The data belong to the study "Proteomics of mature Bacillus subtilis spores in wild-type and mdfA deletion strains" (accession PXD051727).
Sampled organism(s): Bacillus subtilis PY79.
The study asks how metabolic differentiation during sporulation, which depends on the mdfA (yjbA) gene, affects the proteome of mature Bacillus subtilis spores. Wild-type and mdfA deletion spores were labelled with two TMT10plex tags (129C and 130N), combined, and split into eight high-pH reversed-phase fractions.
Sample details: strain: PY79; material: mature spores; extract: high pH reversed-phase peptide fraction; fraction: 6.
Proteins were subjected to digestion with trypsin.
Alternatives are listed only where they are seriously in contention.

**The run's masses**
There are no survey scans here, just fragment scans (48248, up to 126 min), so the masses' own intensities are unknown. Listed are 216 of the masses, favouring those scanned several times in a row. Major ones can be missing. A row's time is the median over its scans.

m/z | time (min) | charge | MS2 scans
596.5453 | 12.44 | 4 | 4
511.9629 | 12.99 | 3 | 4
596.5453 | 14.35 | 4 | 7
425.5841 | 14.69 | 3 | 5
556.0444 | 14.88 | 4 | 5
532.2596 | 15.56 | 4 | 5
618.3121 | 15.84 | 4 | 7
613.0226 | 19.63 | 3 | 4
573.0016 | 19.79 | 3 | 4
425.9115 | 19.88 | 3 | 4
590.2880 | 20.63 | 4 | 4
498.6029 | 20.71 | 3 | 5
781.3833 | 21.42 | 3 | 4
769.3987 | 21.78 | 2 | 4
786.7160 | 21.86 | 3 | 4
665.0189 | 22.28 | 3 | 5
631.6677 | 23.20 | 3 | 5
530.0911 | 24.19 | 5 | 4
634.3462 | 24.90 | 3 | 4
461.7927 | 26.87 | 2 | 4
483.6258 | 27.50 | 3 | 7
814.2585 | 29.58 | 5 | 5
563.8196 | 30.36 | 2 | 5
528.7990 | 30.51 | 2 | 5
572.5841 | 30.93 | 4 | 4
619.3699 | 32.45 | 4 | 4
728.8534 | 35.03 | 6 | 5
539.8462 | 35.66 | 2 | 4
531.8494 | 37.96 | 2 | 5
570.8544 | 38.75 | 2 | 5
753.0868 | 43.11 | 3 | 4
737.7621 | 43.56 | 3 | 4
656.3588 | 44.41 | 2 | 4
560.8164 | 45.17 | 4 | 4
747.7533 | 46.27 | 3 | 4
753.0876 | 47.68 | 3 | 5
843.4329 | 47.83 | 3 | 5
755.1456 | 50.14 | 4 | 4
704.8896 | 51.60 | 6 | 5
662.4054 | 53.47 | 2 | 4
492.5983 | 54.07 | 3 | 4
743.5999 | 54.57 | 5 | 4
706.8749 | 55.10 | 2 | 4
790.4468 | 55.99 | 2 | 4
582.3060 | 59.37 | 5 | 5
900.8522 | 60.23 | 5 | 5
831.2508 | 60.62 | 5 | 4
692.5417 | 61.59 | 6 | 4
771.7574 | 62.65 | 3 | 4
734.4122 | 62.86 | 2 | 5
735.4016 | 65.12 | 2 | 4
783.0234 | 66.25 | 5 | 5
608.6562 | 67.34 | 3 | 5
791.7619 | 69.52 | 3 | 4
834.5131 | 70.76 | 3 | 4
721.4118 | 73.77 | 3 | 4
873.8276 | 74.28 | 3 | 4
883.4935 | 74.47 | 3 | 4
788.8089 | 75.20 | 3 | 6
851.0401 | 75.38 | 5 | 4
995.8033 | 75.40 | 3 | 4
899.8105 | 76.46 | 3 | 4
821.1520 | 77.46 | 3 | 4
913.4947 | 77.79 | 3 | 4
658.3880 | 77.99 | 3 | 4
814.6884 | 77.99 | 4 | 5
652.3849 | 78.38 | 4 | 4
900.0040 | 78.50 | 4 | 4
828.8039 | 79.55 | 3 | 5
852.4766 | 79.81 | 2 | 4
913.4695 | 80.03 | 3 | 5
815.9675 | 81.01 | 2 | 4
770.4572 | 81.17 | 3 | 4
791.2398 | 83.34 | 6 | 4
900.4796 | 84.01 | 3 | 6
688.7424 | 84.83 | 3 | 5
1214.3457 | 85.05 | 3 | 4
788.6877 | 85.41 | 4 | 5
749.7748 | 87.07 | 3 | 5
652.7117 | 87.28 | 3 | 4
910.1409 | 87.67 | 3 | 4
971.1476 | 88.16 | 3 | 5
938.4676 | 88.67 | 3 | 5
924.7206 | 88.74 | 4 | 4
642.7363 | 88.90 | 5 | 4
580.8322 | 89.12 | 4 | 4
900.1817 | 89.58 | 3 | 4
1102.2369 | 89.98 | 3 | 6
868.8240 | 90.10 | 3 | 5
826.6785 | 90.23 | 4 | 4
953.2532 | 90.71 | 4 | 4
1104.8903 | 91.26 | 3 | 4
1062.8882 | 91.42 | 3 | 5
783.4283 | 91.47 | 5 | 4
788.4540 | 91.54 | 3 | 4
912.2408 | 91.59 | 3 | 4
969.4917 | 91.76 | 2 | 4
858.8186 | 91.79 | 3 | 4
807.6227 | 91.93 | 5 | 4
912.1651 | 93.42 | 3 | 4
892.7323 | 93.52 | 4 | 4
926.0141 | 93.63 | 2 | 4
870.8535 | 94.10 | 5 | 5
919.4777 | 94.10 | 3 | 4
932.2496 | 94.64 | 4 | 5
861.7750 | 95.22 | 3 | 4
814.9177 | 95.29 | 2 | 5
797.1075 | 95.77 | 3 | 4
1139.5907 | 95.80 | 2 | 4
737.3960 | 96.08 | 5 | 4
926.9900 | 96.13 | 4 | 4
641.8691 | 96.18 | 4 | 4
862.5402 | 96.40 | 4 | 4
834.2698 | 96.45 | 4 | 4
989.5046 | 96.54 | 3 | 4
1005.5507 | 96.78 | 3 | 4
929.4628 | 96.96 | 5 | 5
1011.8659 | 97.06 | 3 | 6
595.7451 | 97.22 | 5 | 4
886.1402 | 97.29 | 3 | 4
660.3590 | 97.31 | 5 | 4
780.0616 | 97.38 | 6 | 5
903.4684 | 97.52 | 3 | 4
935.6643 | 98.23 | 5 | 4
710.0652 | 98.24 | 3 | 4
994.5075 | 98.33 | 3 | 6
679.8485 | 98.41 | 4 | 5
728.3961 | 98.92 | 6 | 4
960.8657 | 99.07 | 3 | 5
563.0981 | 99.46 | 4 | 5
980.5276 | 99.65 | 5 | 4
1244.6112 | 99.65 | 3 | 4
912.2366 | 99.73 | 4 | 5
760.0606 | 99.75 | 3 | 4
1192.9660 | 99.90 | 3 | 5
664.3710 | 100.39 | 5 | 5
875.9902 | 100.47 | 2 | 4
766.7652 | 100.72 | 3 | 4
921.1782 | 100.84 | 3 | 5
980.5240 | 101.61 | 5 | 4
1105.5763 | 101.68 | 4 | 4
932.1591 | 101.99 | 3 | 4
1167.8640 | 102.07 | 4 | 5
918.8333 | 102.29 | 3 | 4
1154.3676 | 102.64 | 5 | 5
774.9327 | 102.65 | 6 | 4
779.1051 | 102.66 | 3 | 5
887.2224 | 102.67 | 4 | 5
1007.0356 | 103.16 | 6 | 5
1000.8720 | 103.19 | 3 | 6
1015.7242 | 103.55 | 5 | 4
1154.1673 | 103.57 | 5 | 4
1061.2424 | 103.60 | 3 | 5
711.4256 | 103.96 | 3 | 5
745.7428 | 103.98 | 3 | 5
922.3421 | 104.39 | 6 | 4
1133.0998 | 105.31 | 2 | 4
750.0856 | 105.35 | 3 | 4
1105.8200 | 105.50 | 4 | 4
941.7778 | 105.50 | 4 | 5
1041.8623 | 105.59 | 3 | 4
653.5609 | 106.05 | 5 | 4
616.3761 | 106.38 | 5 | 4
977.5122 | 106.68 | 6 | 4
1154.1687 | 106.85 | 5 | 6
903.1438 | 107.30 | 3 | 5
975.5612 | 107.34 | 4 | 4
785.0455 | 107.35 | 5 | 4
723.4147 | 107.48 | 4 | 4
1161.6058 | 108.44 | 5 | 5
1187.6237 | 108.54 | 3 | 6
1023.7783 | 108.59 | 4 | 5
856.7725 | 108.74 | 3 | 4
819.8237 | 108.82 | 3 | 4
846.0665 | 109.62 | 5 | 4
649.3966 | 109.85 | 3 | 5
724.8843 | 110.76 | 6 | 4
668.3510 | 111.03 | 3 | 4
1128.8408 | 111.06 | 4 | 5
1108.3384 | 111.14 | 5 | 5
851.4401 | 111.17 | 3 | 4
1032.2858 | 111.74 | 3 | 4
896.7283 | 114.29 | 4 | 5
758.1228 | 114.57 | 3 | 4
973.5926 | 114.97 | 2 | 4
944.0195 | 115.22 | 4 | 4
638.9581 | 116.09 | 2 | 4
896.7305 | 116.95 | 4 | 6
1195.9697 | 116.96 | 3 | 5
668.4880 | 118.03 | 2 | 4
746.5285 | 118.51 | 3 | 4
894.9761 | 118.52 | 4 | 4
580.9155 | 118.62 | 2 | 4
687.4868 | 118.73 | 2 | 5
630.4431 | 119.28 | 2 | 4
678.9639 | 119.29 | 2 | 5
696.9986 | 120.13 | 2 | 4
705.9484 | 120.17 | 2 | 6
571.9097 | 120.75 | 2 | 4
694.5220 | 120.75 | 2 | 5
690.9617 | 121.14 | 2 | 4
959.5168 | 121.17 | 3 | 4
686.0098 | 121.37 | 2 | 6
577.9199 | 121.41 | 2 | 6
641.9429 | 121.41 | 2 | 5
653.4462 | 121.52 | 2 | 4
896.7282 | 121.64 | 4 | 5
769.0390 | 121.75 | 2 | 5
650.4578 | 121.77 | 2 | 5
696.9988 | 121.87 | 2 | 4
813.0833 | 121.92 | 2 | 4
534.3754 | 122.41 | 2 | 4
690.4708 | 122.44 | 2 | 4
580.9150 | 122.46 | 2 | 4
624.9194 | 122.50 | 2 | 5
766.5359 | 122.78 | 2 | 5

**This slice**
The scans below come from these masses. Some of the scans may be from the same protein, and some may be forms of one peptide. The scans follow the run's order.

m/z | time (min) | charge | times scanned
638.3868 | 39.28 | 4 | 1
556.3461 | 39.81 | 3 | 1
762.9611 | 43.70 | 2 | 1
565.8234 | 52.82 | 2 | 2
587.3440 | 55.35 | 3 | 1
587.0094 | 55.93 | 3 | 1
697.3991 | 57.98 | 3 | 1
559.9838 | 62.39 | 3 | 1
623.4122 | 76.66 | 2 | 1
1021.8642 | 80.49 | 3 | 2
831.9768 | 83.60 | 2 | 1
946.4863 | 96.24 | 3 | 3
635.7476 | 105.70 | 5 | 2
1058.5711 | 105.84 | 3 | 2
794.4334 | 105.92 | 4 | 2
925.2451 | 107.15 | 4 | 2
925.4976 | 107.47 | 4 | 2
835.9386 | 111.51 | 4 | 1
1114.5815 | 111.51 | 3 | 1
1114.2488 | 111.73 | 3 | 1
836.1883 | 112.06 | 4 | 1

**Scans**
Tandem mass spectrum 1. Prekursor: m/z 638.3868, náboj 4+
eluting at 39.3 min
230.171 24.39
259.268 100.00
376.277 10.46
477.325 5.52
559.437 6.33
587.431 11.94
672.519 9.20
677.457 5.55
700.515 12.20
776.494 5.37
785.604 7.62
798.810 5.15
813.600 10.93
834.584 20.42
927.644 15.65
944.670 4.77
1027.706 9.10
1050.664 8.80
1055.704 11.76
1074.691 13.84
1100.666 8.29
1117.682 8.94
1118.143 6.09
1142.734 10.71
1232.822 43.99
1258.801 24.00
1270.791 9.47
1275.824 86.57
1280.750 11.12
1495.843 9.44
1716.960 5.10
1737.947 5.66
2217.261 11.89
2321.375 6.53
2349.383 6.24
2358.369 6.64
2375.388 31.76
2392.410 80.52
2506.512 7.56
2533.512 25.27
What each peak is: tag ion at 230.17; y1 at 376.28; y2 at 477.33; a1 at 559.44; b1 at 587.43; a2 at 672.52; b2 at 700.52; a3 at 785.60; b3 at 813.60; y3 at 834.58; b4 at 927.64; a5 at 1027.71; y5 at 1050.66; b5 at 1055.70; b6 at 1142.73; b7 at 1270.79; y7 at 1280.75; y9 at 1495.84; b11 at 1716.96; y11 at 1737.95
Interpretation: (+229.16)-K(+229.16)LLNQSQTETDK(+229.16)TK(+229.16) (prob. 99%)

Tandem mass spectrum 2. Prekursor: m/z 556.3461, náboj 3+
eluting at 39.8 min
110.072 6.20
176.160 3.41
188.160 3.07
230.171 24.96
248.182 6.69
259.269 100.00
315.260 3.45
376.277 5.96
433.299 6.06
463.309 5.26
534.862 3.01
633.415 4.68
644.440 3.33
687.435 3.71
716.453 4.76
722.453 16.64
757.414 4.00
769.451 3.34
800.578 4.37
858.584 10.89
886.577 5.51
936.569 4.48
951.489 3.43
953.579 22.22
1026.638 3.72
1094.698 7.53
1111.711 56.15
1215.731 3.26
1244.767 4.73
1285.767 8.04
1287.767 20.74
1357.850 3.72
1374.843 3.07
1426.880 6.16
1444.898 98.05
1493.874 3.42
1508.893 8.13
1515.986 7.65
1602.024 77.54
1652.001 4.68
What each peak is: tag ion at 230.17; y1 at 376.28; y2 at 463.31; y4 at 633.42; y5-CH4SO at 716.45; a4 at 858.58; b4 at 886.58; b6-CH4SO at 1026.64
Interpretation: (+229.16)-GLK(+229.16)EM(+15.99)GLSK(+229.16) via the M+1 peak (prob. 75%)

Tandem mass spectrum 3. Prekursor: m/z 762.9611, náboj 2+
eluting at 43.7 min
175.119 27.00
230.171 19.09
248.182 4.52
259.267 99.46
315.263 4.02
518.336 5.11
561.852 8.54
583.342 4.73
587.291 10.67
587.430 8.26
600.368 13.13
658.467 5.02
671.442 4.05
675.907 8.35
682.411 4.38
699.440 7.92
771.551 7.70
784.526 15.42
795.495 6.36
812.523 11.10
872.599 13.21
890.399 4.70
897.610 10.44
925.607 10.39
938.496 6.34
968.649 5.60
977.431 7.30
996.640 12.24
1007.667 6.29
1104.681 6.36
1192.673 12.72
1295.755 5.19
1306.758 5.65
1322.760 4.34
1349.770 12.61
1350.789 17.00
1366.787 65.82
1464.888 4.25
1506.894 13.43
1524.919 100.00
What each peak is: y1 at 175.12; tag ion at 230.17; b5++ at 518.34; b6++ at 561.85; b1 at 587.43; b2 at 658.47; b8++ at 675.91; b3 at 771.55; b4 at 872.60; y8 at 938.50; b6-H2O at 1104.68; prec at 1524.92
Interpretation: (+229.16)-K(+229.16)ALTYSLDR (prob. 99%)
Likely also present: (+229.16)-VRDVILAM(+15.99)TSSTDSQM(+15.99)NR [z=3] - b3 at 600.37; b4 at 699.44; b5 at 812.52; b6 at 925.61; b7 at 996.64

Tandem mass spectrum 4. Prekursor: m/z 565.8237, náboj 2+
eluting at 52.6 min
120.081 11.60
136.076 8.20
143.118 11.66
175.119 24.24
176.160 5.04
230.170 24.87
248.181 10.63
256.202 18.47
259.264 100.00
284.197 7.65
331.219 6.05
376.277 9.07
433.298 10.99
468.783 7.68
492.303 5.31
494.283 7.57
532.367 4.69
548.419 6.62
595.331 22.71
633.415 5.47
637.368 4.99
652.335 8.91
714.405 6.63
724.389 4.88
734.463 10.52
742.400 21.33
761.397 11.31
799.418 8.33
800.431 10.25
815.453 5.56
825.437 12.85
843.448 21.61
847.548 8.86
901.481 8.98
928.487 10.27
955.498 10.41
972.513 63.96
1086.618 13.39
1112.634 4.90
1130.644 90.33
What each peak is: imm F at 120.08; imm Y at 136.08; y1 at 175.12; tag ion at 230.17; b1 at 331.22; b2 at 494.28; b3 at 595.33; y5 at 637.37; a4 at 714.41; b4-H2O at 724.39; b4 at 742.40; y6 at 800.43; a5 at 815.45; b5-H2O at 825.44; b5 at 843.45; prec at 1130.64
Interpretation: (+229.16)-TYTFTIR (prob. 99%)

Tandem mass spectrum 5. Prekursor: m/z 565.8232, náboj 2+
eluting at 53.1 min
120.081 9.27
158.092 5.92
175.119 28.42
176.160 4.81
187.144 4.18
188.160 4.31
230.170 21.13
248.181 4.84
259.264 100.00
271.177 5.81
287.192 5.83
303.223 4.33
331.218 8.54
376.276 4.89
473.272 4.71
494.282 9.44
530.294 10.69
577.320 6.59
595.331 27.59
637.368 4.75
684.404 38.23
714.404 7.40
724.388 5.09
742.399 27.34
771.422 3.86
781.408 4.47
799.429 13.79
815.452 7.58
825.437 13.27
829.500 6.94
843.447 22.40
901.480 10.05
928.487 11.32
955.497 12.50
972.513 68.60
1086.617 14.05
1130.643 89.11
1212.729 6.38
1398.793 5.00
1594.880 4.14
Same precursor as scan 4. Shared peaks include scan 4's b1, b2, b3, b4, b5, y1 and y5.
What each peak is: imm F at 120.08; y1-NH3 at 158.09; y1 at 175.12; tag ion at 230.17; y2-NH3 at 271.18; a1 at 303.22; b1 at 331.22; b2 at 494.28; b3-H2O at 577.32; b3 at 595.33; y5 at 637.37; a4 at 714.40; b4-H2O at 724.39; b4 at 742.40; a5 at 815.45; b5-H2O at 825.44; b5 at 843.45; prec at 1130.64
Interpretation: (+229.16)-TYTFTIR (prob. 99%)
Likely also present: (+229.16)-GWGM(+15.99)VSADNIRPENLK(+229.16) [z=4] - y1 at 376.28; b2 at 473.27; b3 at 530.29; y5 at 829.50; y8 at 1212.73; y10 at 1398.79

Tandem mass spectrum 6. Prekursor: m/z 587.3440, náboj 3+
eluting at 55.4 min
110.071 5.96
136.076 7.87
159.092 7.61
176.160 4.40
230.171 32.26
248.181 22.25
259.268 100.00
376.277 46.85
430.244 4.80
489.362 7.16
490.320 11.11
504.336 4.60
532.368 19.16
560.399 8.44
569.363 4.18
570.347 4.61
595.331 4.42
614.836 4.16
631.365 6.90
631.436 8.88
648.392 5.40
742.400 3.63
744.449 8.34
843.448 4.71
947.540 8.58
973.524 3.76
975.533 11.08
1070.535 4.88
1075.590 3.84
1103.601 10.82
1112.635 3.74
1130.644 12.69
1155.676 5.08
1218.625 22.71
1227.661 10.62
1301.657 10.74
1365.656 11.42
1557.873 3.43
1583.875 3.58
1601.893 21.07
What each peak is: imm Y at 136.08; tag ion at 230.17; y1 at 376.28; y3 at 532.37; b3 at 595.33; b4 at 742.40; b5 at 843.45; b7 at 1112.64; b8 at 1227.66
Interpretation: (+229.16)-TYTFTIRDGVK(+229.16) via the M+1 peak (prob. 99%)

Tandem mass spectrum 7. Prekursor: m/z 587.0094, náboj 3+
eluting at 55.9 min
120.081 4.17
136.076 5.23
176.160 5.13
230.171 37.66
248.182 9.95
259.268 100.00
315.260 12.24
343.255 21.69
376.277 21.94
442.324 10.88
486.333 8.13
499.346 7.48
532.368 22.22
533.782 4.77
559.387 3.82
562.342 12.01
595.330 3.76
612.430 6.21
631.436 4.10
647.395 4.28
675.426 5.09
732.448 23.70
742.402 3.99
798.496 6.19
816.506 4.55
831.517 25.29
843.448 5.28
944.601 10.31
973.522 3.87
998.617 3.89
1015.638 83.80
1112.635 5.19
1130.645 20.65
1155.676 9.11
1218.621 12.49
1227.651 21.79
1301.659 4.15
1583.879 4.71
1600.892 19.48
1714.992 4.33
Compared with scan 4, the neutral mass is about 628.37 Da heavier. The peaks in common include scan 4's b3, b4 and b5.
What each peak is: imm F at 120.08; imm Y at 136.08; tag ion at 230.17; y1 at 376.28; y3 at 532.37; b3 at 595.33; y4 at 647.40; b4 at 742.40; b5 at 843.45; b7 at 1112.64; b8 at 1227.65
Interpretation: (+229.16)-TYTFTIRDGVK(+229.16) (prob. 99%)

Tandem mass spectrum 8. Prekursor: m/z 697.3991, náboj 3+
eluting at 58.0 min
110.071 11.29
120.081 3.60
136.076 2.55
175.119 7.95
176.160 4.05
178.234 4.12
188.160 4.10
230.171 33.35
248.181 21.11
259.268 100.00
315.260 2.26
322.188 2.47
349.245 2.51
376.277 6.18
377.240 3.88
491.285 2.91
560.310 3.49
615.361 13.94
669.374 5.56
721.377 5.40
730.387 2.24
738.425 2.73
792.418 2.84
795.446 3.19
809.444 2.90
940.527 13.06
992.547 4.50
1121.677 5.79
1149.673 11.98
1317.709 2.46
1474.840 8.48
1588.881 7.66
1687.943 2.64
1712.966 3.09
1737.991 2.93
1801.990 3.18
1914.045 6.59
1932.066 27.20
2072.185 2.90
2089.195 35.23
What each peak is: imm F at 120.08; y1 at 175.12; tag ion at 230.17; a1 at 349.25; b1 at 377.24; b2 at 491.29; y5 at 615.36; b4 at 721.38; y6 at 730.39; b5 at 792.42; y8 at 940.53; a6 at 1121.68; b6 at 1149.67; b9 at 1474.84; b10 at 1588.88; b11 at 1687.94; y13 at 1712.97; b12 at 1801.99; prec at 2089.20
Interpretation: (+229.16)-FNTEAK(+229.16)PLDNVNIR via the M+1 peak (prob. 99%)

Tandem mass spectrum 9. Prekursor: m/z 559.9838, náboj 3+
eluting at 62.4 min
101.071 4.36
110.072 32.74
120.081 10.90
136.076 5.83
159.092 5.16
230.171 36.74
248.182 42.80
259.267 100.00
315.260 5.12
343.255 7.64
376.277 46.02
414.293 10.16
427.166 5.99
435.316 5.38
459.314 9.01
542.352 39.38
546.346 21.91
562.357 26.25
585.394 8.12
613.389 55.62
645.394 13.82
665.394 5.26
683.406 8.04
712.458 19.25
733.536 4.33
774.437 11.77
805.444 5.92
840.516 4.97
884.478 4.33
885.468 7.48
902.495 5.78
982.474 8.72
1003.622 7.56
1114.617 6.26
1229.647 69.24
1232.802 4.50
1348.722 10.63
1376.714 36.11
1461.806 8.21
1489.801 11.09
What each peak is: imm Q at 101.07; imm W at 159.09; tag ion at 230.17; a1 at 315.26; b1 at 343.26; y1 at 376.28; b2 at 414.29; b3 at 542.35; y2 at 562.36; a4 at 585.39; b4 at 613.39; y3-CH4SO at 645.39; b5 at 712.46; y4-CH4SO at 774.44; b6 at 840.52; y5-CH4SO at 902.50
Interpretation: (+229.16)-IAQAVQEM(+15.99)WK(+229.16) (prob. 75%); or (+229.16)-LAQAVQEM(+15.99)WK(+229.16) (prob. 25%)

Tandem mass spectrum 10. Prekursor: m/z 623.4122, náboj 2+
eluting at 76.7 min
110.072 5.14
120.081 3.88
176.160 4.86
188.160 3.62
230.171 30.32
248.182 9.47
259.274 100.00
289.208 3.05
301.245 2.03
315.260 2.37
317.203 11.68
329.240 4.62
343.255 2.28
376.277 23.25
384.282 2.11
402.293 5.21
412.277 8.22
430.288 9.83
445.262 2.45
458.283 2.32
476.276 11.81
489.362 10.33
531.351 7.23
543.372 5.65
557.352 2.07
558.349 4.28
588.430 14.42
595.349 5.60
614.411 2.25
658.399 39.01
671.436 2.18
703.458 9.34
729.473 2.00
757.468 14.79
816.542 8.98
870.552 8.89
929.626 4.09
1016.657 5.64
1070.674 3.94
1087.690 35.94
What each peak is: tag ion at 230.17; a1 at 289.21; b1 at 317.20; y1 at 376.28; a2 at 402.29; b2-H2O at 412.28; b2 at 430.29; y2 at 489.36; b3 at 543.37; y3 at 588.43; prec-H2O++ at 614.41; b4 at 658.40; y4 at 703.46; a5 at 729.47; b5 at 757.47; y5 at 816.54; b6 at 870.55; y6 at 929.63
Interpretation: (+229.16)-SILDVIK(+229.16) (prob. 50%); or (+229.16)-SLIDVLK(+229.16) (prob. 50%)

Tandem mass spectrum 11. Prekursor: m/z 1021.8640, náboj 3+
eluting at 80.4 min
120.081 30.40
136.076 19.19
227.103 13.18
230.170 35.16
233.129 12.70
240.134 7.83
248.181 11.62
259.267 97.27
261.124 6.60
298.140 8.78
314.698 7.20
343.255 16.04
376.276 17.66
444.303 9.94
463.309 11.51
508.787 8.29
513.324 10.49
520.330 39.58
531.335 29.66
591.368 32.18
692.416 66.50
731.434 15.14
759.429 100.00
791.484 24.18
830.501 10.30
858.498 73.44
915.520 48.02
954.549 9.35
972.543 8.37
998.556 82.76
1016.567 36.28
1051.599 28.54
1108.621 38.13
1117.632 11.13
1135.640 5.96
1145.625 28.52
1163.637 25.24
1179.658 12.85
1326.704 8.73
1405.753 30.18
What each peak is: imm F at 120.08; imm Y at 136.08; internal-PE at 227.10; tag ion at 230.17; internal-PY-CO at 233.13; internal-PY at 261.12; internal-PEA at 298.14; b1 at 343.26; y1 at 376.28; b2 at 444.30; y2 at 463.31; b3-H2O at 513.32; y3 at 520.33; b3 at 531.34; y4 at 591.37; y5 at 692.42; a5 at 731.43; b5 at 759.43; y6 at 791.48; a6 at 830.50; b6 at 858.50; b7 at 915.52; y7 at 954.55; b8-H2O at 998.56; b8 at 1016.57; y8 at 1051.60; y9 at 1108.62; a9 at 1135.64; b9-H2O at 1145.63; b9 at 1163.64; y10 at 1179.66; b10 at 1326.70; y12 at 1405.75
Interpretation: (+229.16)-ITSPMVGTFYASSSPEAGPYVTAGSK(+229.16) (prob. 99%)

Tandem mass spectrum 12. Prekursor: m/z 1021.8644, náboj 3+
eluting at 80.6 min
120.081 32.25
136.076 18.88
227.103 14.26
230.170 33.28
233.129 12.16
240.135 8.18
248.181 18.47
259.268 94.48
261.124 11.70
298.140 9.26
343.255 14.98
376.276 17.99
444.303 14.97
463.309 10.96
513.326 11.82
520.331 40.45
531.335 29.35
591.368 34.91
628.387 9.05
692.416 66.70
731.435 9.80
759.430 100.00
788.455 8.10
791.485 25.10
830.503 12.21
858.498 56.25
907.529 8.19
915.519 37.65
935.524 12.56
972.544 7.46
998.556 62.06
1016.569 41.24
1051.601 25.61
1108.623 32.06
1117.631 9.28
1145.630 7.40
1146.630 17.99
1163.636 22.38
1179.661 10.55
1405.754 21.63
Same precursor as scan 11 and at about the same time. Recurring here: that scan's y3, y4, y5, y6, y8, y9, y10 and y12.
What each peak is: imm F at 120.08; imm Y at 136.08; internal-PE at 227.10; tag ion at 230.17; internal-PY-CO at 233.13; internal-PY at 261.12; internal-PEA at 298.14; b1 at 343.26; y1 at 376.28; b2 at 444.30; y2 at 463.31; b3-H2O at 513.33; y3 at 520.33; b3 at 531.34; y4 at 591.37; b4 at 628.39; y5 at 692.42; a5 at 731.44; b5 at 759.43; y6 at 791.49; a6 at 830.50; b6 at 858.50; b7 at 915.52; b8-H2O at 998.56; b8 at 1016.57; y8 at 1051.60; y9 at 1108.62; b9-H2O at 1145.63; b9 at 1163.64; y10 at 1179.66; y12 at 1405.75
Interpretation: (+229.16)-ITSPMVGTFYASSSPEAGPYVTAGSK(+229.16) (prob. 99%)

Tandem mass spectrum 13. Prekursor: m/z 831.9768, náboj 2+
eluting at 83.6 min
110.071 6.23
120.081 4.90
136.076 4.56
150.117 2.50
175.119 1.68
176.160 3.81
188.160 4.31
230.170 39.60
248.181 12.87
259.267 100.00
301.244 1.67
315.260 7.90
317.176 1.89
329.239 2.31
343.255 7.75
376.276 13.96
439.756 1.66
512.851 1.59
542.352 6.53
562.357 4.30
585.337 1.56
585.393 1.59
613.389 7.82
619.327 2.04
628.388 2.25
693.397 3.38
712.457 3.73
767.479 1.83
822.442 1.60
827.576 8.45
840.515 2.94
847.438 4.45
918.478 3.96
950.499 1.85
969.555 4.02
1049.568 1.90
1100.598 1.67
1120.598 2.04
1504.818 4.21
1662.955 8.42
What each peak is: tag ion at 230.17; a1 at 315.26; b1 at 343.26; y1 at 376.28; b3 at 542.35; y2 at 562.36; a4 at 585.39; b4 at 613.39; y3 at 693.40; b5 at 712.46; y4 at 822.44; b6 at 840.52; y5 at 950.50; b7 at 969.56; y6 at 1049.57; b8 at 1100.60; y7 at 1120.60
Interpretation: (+229.16)-IAQAVQEMWK(+229.16) via the M+1 peak (prob. 90%); or (+229.16)-LAQAVQEMWK(+229.16) via the M+1 peak (prob. 10%)

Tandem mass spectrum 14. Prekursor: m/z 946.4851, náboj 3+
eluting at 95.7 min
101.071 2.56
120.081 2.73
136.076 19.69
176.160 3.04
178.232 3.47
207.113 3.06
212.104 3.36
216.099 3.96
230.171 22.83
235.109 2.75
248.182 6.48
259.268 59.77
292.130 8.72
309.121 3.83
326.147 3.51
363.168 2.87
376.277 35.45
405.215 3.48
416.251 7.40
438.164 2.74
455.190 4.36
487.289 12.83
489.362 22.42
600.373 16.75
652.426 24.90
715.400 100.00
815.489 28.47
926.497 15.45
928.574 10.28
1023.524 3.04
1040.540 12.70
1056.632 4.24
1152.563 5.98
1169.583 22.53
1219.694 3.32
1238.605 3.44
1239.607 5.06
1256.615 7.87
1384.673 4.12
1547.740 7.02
What each peak is: imm Q at 101.07; imm Y at 136.08; internal-YA-CO at 207.11; internal-PN at 212.10; internal-SQ at 216.10; tag ion at 230.17; internal-YA at 235.11; internal-QY at 292.13; internal-PNN at 326.15; internal-QYA at 363.17; y1 at 376.28; internal-YQL at 405.22; b1 at 416.25; internal-PNNE at 455.19; b2 at 487.29; y2 at 489.36; b3 at 600.37; y3 at 652.43; b4 at 715.40; y4 at 815.49; b6 at 926.50; y5 at 928.57; b7 at 1040.54; y6 at 1056.63; b8-NH3 at 1152.56; b8 at 1169.58; y7 at 1219.69; b9-H2O at 1238.61; b9-H2O isotope at 1239.61; b9 at 1256.62; b10 at 1384.67; b11 at 1547.74
Interpretation: (+229.16)-WALDPNNESQYAYQLYYIK(+229.16) (prob. 90%)

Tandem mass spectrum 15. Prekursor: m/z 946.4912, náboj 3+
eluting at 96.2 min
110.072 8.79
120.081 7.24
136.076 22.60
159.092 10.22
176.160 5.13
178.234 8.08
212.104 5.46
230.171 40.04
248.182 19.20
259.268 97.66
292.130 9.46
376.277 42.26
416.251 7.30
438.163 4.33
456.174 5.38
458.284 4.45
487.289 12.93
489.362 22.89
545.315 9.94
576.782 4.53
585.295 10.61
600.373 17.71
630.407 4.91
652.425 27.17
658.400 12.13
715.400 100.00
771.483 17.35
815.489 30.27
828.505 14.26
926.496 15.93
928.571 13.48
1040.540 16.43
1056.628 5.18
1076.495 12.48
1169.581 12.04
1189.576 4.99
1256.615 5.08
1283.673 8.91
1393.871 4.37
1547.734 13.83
Same precursor as scan 14. Shared peaks include that scan's b9, b11, y1, y2, y3, y4, y5 and y6.
What each peak is: imm Y at 136.08; imm W at 159.09; internal-PN at 212.10; tag ion at 230.17; internal-QY at 292.13; y1 at 376.28; b1 at 416.25; b2 at 487.29; y2 at 489.36; b3 at 600.37; y3 at 652.43; b4 at 715.40; y4 at 815.49; b6 at 926.50; y5 at 928.57; b7 at 1040.54; y6 at 1056.63; b8 at 1169.58; b9 at 1256.62; b11 at 1547.73
Interpretation: (+229.16)-WALDPNNESQYAYQLYYIK(+229.16) (prob. 99%)

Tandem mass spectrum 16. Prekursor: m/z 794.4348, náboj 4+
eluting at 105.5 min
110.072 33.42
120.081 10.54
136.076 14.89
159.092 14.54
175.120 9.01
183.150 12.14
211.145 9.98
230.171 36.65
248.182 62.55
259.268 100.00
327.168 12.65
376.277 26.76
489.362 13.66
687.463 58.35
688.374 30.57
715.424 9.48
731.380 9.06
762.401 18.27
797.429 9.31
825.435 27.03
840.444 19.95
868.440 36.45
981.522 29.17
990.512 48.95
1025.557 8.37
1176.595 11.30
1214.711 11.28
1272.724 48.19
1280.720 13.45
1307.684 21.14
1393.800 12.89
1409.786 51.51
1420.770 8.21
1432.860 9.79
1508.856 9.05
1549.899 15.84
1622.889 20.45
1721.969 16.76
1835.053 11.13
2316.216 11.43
What each peak is: imm F at 120.08; imm W at 159.09; tag ion at 230.17; y1 at 376.28; y2 at 489.36; y4 at 687.46; b5 at 762.40; b7 at 990.51; b8 at 1176.60
Interpretation: (+229.16)-FQAGELDWAGM(+15.99)PLGQLPTESLPTLK(+229.16) via the M+1 peak (prob. 85%)

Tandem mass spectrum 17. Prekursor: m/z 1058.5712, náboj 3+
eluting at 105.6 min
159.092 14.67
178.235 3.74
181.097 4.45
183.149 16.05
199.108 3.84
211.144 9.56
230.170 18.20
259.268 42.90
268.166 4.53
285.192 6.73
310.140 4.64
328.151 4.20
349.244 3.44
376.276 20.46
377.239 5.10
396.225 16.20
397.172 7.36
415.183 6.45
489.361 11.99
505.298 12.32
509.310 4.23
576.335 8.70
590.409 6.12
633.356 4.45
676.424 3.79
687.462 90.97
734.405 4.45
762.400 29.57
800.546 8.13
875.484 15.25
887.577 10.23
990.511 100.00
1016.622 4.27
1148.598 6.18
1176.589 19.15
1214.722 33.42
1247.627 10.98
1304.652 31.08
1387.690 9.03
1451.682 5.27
What each peak is: imm W at 159.09; internal-PT-H2O at 181.10; internal-PL-CO at 183.15; internal-PT at 199.11; internal-PL at 211.14; tag ion at 230.17; internal-PLG at 268.17; internal-PTE-H2O at 310.14; internal-PTE at 328.15; a1 at 349.24; y1 at 376.28; b1 at 377.24; internal-PLGQ at 396.23; internal-GELD at 415.18; y2 at 489.36; b2 at 505.30; internal-PLGQL at 509.31; b3 at 576.34; y3 at 590.41; b4 at 633.36; y4 at 687.46; a5 at 734.41; b5 at 762.40; y5 at 800.55; b6 at 875.48; y6 at 887.58; b7 at 990.51; y7 at 1016.62; a8 at 1148.60; b8 at 1176.59; y9 at 1214.72; b9 at 1247.63; b10 at 1304.65; b11-CH4SO at 1387.69; b11 at 1451.68
Interpretation: (+229.16)-FQAGELDWAGM(+15.99)PLGQLPTESLPTLK(+229.16) (prob. 99%)

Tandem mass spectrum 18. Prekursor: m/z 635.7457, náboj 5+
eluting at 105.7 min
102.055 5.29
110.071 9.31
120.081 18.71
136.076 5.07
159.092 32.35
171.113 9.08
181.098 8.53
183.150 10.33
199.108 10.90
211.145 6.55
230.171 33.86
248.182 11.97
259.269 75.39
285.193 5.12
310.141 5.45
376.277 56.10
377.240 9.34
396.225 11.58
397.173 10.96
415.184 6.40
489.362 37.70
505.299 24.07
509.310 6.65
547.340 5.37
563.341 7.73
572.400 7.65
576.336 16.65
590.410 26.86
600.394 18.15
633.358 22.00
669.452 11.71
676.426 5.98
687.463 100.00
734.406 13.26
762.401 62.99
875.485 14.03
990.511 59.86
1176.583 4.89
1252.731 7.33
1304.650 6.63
What each peak is: imm E at 102.06; imm F at 120.08; imm W at 159.09; internal-LG at 171.11; internal-PT-H2O at 181.10; internal-PL-CO at 183.15; internal-PT at 199.11; internal-PL at 211.15; tag ion at 230.17; y1 at 376.28; b1 at 377.24; internal-PLGQ at 396.23; internal-GELD at 415.18; y2 at 489.36; b2 at 505.30; internal-PLGQL at 509.31; y3-H2O at 572.40; b3 at 576.34; y3 at 590.41; b4 at 633.36; y4-H2O at 669.45; y4 at 687.46; a5 at 734.41; b5 at 762.40; b6 at 875.49; b7 at 990.51; b8 at 1176.58; b10 at 1304.65
Interpretation: (+229.16)-FQAGELDWAGM(+15.99)PLGQLPTESLPTLK(+229.16) via the M+1 peak (prob. 95%)

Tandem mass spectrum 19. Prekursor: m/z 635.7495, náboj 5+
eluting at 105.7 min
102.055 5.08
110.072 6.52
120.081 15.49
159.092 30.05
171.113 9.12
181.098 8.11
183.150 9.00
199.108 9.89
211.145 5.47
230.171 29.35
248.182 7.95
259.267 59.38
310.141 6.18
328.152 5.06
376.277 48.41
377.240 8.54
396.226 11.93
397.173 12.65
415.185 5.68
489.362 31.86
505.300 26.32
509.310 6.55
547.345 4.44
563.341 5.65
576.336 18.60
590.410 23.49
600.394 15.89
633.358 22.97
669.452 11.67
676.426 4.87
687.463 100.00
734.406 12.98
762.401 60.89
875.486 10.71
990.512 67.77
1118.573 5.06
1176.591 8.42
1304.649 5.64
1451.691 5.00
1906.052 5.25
What each peak is: imm E at 102.06; imm F at 120.08; imm W at 159.09; internal-LG at 171.11; internal-PT-H2O at 181.10; internal-PL-CO at 183.15; internal-PT at 199.11; internal-PL at 211.15; tag ion at 230.17; internal-PTE-H2O at 310.14; internal-PTE at 328.15; y1 at 376.28; b1 at 377.24; internal-PLGQ at 396.23; internal-GELD at 415.19; y2 at 489.36; b2 at 505.30; internal-PLGQL at 509.31; b3 at 576.34; y3 at 590.41; b4 at 633.36; y4-H2O at 669.45; y4 at 687.46; a5 at 734.41; b5 at 762.40; b6 at 875.49; b7 at 990.51; b8 at 1176.59; b10 at 1304.65; b11 at 1451.69
Interpretation: (+229.16)-FQAGELDWAGM(+15.99)PLGQLPTESLPTLK(+229.16) via the M+1 peak (prob. 98%)

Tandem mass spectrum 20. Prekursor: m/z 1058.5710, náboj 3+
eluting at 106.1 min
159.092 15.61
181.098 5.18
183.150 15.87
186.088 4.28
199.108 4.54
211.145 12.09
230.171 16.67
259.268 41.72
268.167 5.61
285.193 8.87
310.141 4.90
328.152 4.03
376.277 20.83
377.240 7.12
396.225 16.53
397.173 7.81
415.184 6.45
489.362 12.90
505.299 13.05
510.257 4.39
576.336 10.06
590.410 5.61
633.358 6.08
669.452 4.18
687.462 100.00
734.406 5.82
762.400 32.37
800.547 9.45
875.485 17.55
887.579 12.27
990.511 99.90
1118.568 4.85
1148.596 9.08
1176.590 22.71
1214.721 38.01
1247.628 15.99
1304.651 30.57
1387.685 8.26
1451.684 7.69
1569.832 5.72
The same precursor as scan 17. The peaks in common include scan 17's b11, y1, y2, y3, y4, y5, y6 and y9.
What each peak is: imm W at 159.09; internal-PT-H2O at 181.10; internal-PL-CO at 183.15; internal-GQ at 186.09; internal-PT at 199.11; internal-PL at 211.15; tag ion at 230.17; internal-PLG at 268.17; internal-PTE-H2O at 310.14; internal-PTE at 328.15; y1 at 376.28; b1 at 377.24; internal-PLGQ at 396.23; internal-GELD at 415.18; y2 at 489.36; b2 at 505.30; b3 at 576.34; y3 at 590.41; b4 at 633.36; y4-H2O at 669.45; y4 at 687.46; a5 at 734.41; b5 at 762.40; y5 at 800.55; b6 at 875.49; y6 at 887.58; b7 at 990.51; a8 at 1148.60; b8 at 1176.59; y9 at 1214.72; b9 at 1247.63; b10 at 1304.65; b11-CH4SO at 1387.69; b11 at 1451.68
Interpretation: (+229.16)-FQAGELDWAGM(+15.99)PLGQLPTESLPTLK(+229.16) (prob. 99%)

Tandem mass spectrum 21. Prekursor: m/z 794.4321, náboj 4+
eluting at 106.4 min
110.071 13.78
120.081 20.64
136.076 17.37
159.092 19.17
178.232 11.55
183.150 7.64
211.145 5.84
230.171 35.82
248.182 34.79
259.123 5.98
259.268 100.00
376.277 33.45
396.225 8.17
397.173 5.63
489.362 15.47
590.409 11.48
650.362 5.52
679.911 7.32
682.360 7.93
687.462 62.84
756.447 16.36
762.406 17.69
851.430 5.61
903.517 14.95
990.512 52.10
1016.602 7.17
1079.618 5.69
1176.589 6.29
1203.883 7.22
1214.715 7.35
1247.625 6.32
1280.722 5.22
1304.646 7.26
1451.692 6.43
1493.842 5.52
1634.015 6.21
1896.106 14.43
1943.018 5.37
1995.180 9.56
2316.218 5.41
What each peak is: imm F at 120.08; imm W at 159.09; internal-PL-CO at 183.15; internal-PL at 211.15; tag ion at 230.17; y1 at 376.28; internal-PLGQ at 396.23; y2 at 489.36; y3 at 590.41; y4 at 687.46; b5 at 762.41; b7 at 990.51; b8 at 1176.59; y9 at 1214.72; b9 at 1247.63; b10 at 1304.65; b11 at 1451.69
Interpretation: (+229.16)-FQAGELDWAGM(+15.99)PLGQLPTESLPTLK(+229.16) via the M+1 peak (prob. 98%)

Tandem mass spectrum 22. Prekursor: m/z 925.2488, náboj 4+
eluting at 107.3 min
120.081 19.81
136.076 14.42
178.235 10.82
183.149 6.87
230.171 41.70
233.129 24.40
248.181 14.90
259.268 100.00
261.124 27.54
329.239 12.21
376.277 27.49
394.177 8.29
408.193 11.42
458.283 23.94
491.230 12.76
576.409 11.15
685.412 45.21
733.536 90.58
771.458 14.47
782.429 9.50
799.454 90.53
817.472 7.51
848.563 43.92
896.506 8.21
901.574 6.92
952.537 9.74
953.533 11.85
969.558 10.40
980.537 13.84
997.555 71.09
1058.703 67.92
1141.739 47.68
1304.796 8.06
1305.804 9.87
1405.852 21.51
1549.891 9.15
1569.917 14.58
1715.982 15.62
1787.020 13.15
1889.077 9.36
What each peak is: imm F at 120.08; imm Y at 136.08; tag ion at 230.17; internal-PY-CO at 233.13; internal-PY at 261.12; b1 at 329.24; y1 at 376.28; internal-PYF at 408.19; b2 at 458.28; b4 at 685.41; y2 at 733.54; a5 at 771.46; b5-NH3 at 782.43; b5 at 799.45; b6 at 896.51; a7 at 969.56; b7-NH3 at 980.54; b7 at 997.56
Interpretation: (+229.16)-VELNNPTPYFTELTAFYTYM(+15.99)PINK(+229.16)K(+229.16) (prob. 90%)

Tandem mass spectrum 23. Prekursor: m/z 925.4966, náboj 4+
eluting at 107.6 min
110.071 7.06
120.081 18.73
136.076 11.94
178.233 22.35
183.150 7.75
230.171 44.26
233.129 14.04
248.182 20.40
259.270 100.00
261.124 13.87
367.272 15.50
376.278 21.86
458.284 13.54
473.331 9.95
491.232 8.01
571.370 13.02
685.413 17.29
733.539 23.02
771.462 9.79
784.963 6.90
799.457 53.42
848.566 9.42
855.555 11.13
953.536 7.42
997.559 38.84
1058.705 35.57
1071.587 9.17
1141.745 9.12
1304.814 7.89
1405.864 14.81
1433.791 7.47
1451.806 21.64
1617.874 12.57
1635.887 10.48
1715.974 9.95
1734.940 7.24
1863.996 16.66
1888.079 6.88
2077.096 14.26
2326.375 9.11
Relative to scan 22, the neutral mass is about 0.99 Da heavier. Recurring here: that scan's b2, b4, b5, b7, y1 and y2.
What each peak is: imm F at 120.08; imm Y at 136.08; tag ion at 230.17; internal-PY-CO at 233.13; internal-PY at 261.12; y2++ at 367.27; y1 at 376.28; b2 at 458.28; b3 at 571.37; b4 at 685.41; y2 at 733.54; a5 at 771.46; b5 at 799.46; y3 at 848.57; b7 at 997.56; y5 at 1058.71; y6-CH4SO at 1141.75; y7-CH4SO at 1304.81; y8-CH4SO at 1405.86; y12-CH4SO at 1888.08
Interpretation: (+229.16)-VELNNPTPYFTELTAFYTYM(+15.99)PIN(+0.98)K(+229.16)K(+229.16) (prob. 90%)

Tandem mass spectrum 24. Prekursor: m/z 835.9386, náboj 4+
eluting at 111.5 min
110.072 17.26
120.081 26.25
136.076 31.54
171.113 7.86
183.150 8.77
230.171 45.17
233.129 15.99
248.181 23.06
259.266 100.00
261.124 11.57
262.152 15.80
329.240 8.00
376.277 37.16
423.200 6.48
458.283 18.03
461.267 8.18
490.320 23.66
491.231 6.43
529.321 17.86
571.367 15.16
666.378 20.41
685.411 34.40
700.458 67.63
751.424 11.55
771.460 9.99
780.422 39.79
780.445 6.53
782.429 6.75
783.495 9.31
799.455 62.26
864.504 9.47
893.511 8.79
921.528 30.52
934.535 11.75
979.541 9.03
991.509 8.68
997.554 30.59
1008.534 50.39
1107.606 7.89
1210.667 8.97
Compared with scan 22, this peptide measures about 357.24 Da lighter. The peaks in common include that scan's b1, b2, b4, b5, b7 and y1.
What each peak is: imm F at 120.08; imm Y at 136.08; tag ion at 230.17; internal-PY-CO at 233.13; internal-PY at 261.12; b1 at 329.24; y1 at 376.28; b2 at 458.28; y2 at 490.32; b3 at 571.37; b4 at 685.41; y4 at 700.46; a5 at 771.46; b5-NH3 at 782.43; y5-CH4SO at 783.50; b5 at 799.46; b7-H2O at 979.54; b7 at 997.55; y8-CH4SO at 1210.67
Interpretation: (+229.16)-VELNNPTPYFTELTAFYTYM(+15.99)PINK(+229.16) (prob. 90%)

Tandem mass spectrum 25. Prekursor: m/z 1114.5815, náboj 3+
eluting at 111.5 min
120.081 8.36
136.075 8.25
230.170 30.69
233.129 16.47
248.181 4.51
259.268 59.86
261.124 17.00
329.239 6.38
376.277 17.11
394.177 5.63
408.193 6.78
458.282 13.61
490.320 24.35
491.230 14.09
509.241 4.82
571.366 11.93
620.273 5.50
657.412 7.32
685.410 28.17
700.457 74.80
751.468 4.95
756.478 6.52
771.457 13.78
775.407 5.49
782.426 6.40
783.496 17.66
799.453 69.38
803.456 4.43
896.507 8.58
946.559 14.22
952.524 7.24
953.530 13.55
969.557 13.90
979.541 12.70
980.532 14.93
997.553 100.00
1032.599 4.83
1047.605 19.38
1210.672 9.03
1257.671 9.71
What each peak is: imm F at 120.08; imm Y at 136.08; tag ion at 230.17; internal-PY-CO at 233.13; internal-PY at 261.12; b1 at 329.24; y1 at 376.28; internal-PYF at 408.19; b2 at 458.28; y2 at 490.32; internal-TPYF at 509.24; b3 at 571.37; a4 at 657.41; b4 at 685.41; y4 at 700.46; a5 at 771.46; b5-NH3 at 782.43; y5-CH4SO at 783.50; b5 at 799.45; b6 at 896.51; y6-CH4SO at 946.56; a7 at 969.56; b7-H2O at 979.54; b7-NH3 at 980.53; b7 at 997.55; y7-CH4SO at 1047.61; y8-CH4SO at 1210.67; b9 at 1257.67
Interpretation: (+229.16)-VELNNPTPYFTELTAFYTYM(+15.99)PINK(+229.16) via the M+1 peak (prob. 90%)

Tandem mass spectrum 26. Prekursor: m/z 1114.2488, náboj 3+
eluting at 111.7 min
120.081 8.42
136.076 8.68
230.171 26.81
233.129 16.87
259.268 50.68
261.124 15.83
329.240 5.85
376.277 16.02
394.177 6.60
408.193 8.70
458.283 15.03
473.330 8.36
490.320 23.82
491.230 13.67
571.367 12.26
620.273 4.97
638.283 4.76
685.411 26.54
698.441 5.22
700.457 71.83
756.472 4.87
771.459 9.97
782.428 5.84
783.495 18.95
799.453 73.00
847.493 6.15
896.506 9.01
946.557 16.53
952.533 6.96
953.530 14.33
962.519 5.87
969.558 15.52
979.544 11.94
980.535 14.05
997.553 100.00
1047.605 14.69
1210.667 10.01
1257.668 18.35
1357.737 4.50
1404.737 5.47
Same neutral mass as scan 24, in a different charge state and at about the same time. Recurring here: that scan's b2, b3, b4, b5, b7, y1, y2 and y4.
What each peak is: imm F at 120.08; imm Y at 136.08; tag ion at 230.17; internal-PY-CO at 233.13; internal-PY at 261.12; b1 at 329.24; y1 at 376.28; internal-PYF at 408.19; b2 at 458.28; y2 at 490.32; b3 at 571.37; internal-PYFTE at 638.28; b4 at 685.41; y4 at 700.46; a5 at 771.46; b5-NH3 at 782.43; y5-CH4SO at 783.50; b5 at 799.45; y5 at 847.49; b6 at 896.51; y6-CH4SO at 946.56; a7 at 969.56; b7-H2O at 979.54; b7-NH3 at 980.54; b7 at 997.55; y7-CH4SO at 1047.61; y8-CH4SO at 1210.67; b9 at 1257.67; y9-CH4SO at 1357.74; b10 at 1404.74
Interpretation: (+229.16)-VELNNPTPYFTELTAFYTYM(+15.99)PINK(+229.16) (prob. 99%)

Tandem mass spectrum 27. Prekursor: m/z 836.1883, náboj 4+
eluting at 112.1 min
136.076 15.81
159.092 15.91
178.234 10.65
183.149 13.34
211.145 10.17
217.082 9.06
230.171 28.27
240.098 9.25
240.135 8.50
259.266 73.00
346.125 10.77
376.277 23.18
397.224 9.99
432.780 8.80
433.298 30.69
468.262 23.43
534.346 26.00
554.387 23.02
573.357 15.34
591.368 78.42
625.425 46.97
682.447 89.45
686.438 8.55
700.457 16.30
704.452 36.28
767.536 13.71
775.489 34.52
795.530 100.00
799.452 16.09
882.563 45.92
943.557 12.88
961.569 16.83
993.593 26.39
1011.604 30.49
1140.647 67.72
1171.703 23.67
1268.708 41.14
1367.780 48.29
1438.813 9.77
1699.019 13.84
What each peak is: imm Y at 136.08; tag ion at 230.17; y1 at 376.28; y4-H2O at 682.45; y4 at 700.46; b5 at 799.45
Interpretation: (+229.16)-VELNNPTPYFTELTAFYTYM(+15.99)PINK(+229.16) via the M+1 peak (prob. 60%)

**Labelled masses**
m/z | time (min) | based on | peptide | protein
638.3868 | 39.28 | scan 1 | (+229.16)-K(+229.16)LLNQSQTETDK(+229.16)TK(+229.16) | oppA
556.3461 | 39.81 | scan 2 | (+229.16)-GLK(+229.16)EM(+15.99)GLSK(+229.16) via the M+1 peak (uncertain) | oppA, if the peptide is right
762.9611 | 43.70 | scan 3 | (+229.16)-K(+229.16)ALTYSLDR | oppA
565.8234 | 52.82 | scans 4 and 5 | (+229.16)-TYTFTIR | oppA (or a close relative)
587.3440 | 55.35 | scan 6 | (+229.16)-TYTFTIRDGVK(+229.16) via the M+1 peak | oppA
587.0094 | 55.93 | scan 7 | (+229.16)-TYTFTIRDGVK(+229.16) | oppA
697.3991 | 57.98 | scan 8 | (+229.16)-FNTEAK(+229.16)PLDNVNIR via the M+1 peak | oppA
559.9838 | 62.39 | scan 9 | (+229.16)-IAQAVQEM(+15.99)WK(+229.16) (I or L uncertain) | oppA
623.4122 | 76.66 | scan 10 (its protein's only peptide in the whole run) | (+229.16)-SILDVIK(+229.16) (I or L uncertain) | nadA (or a close relative) (rests on one peptide)
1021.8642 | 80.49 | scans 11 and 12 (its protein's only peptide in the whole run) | (+229.16)-ITSPMVGTFYASSSPEAGPYVTAGSK(+229.16) | accB (rests on one peptide)
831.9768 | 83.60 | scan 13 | (+229.16)-IAQAVQEMWK(+229.16) via the M+1 peak | oppA
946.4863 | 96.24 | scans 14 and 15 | (+229.16)-WALDPNNESQYAYQLYYIK(+229.16) | oppA
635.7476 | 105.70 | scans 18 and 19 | (+229.16)-FQAGELDWAGM(+15.99)PLGQLPTESLPTLK(+229.16) via the M+1 peak | oppA
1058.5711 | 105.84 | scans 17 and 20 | (+229.16)-FQAGELDWAGM(+15.99)PLGQLPTESLPTLK(+229.16) | oppA
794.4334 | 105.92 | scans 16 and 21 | (+229.16)-FQAGELDWAGM(+15.99)PLGQLPTESLPTLK(+229.16) via the M+1 peak | oppA
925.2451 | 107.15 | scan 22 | (+229.16)-VELNNPTPYFTELTAFYTYM(+15.99)PINK(+229.16)K(+229.16) | a variant or close relative of oppA
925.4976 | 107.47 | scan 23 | (+229.16)-VELNNPTPYFTELTAFYTYM(+15.99)PIN(+0.98)K(+229.16)K(+229.16) | a variant or close relative of oppA
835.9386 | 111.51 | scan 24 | (+229.16)-VELNNPTPYFTELTAFYTYM(+15.99)PINK(+229.16) | a variant or close relative of oppA
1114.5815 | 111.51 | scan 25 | (+229.16)-VELNNPTPYFTELTAFYTYM(+15.99)PINK(+229.16) via the M+1 peak | a variant or close relative of oppA
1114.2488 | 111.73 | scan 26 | (+229.16)-VELNNPTPYFTELTAFYTYM(+15.99)PINK(+229.16) | a variant or close relative of oppA
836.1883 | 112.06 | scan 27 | (+229.16)-VELNNPTPYFTELTAFYTYM(+15.99)PINK(+229.16) via the M+1 peak (uncertain) | a variant or close relative of oppA, if the peptide is right

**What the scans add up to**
- Scans 1, 3, 4, 5, 6, 7, 8, 9, 13, 14, 15, 16, 17, 18, 19, 20, 21, 22, 23, 24, 25 and 26: 10 peptides of Oligopeptide-binding protein OppA (oppA, P24141) or of its close relatives. Scans 2 and 27 may belong here too.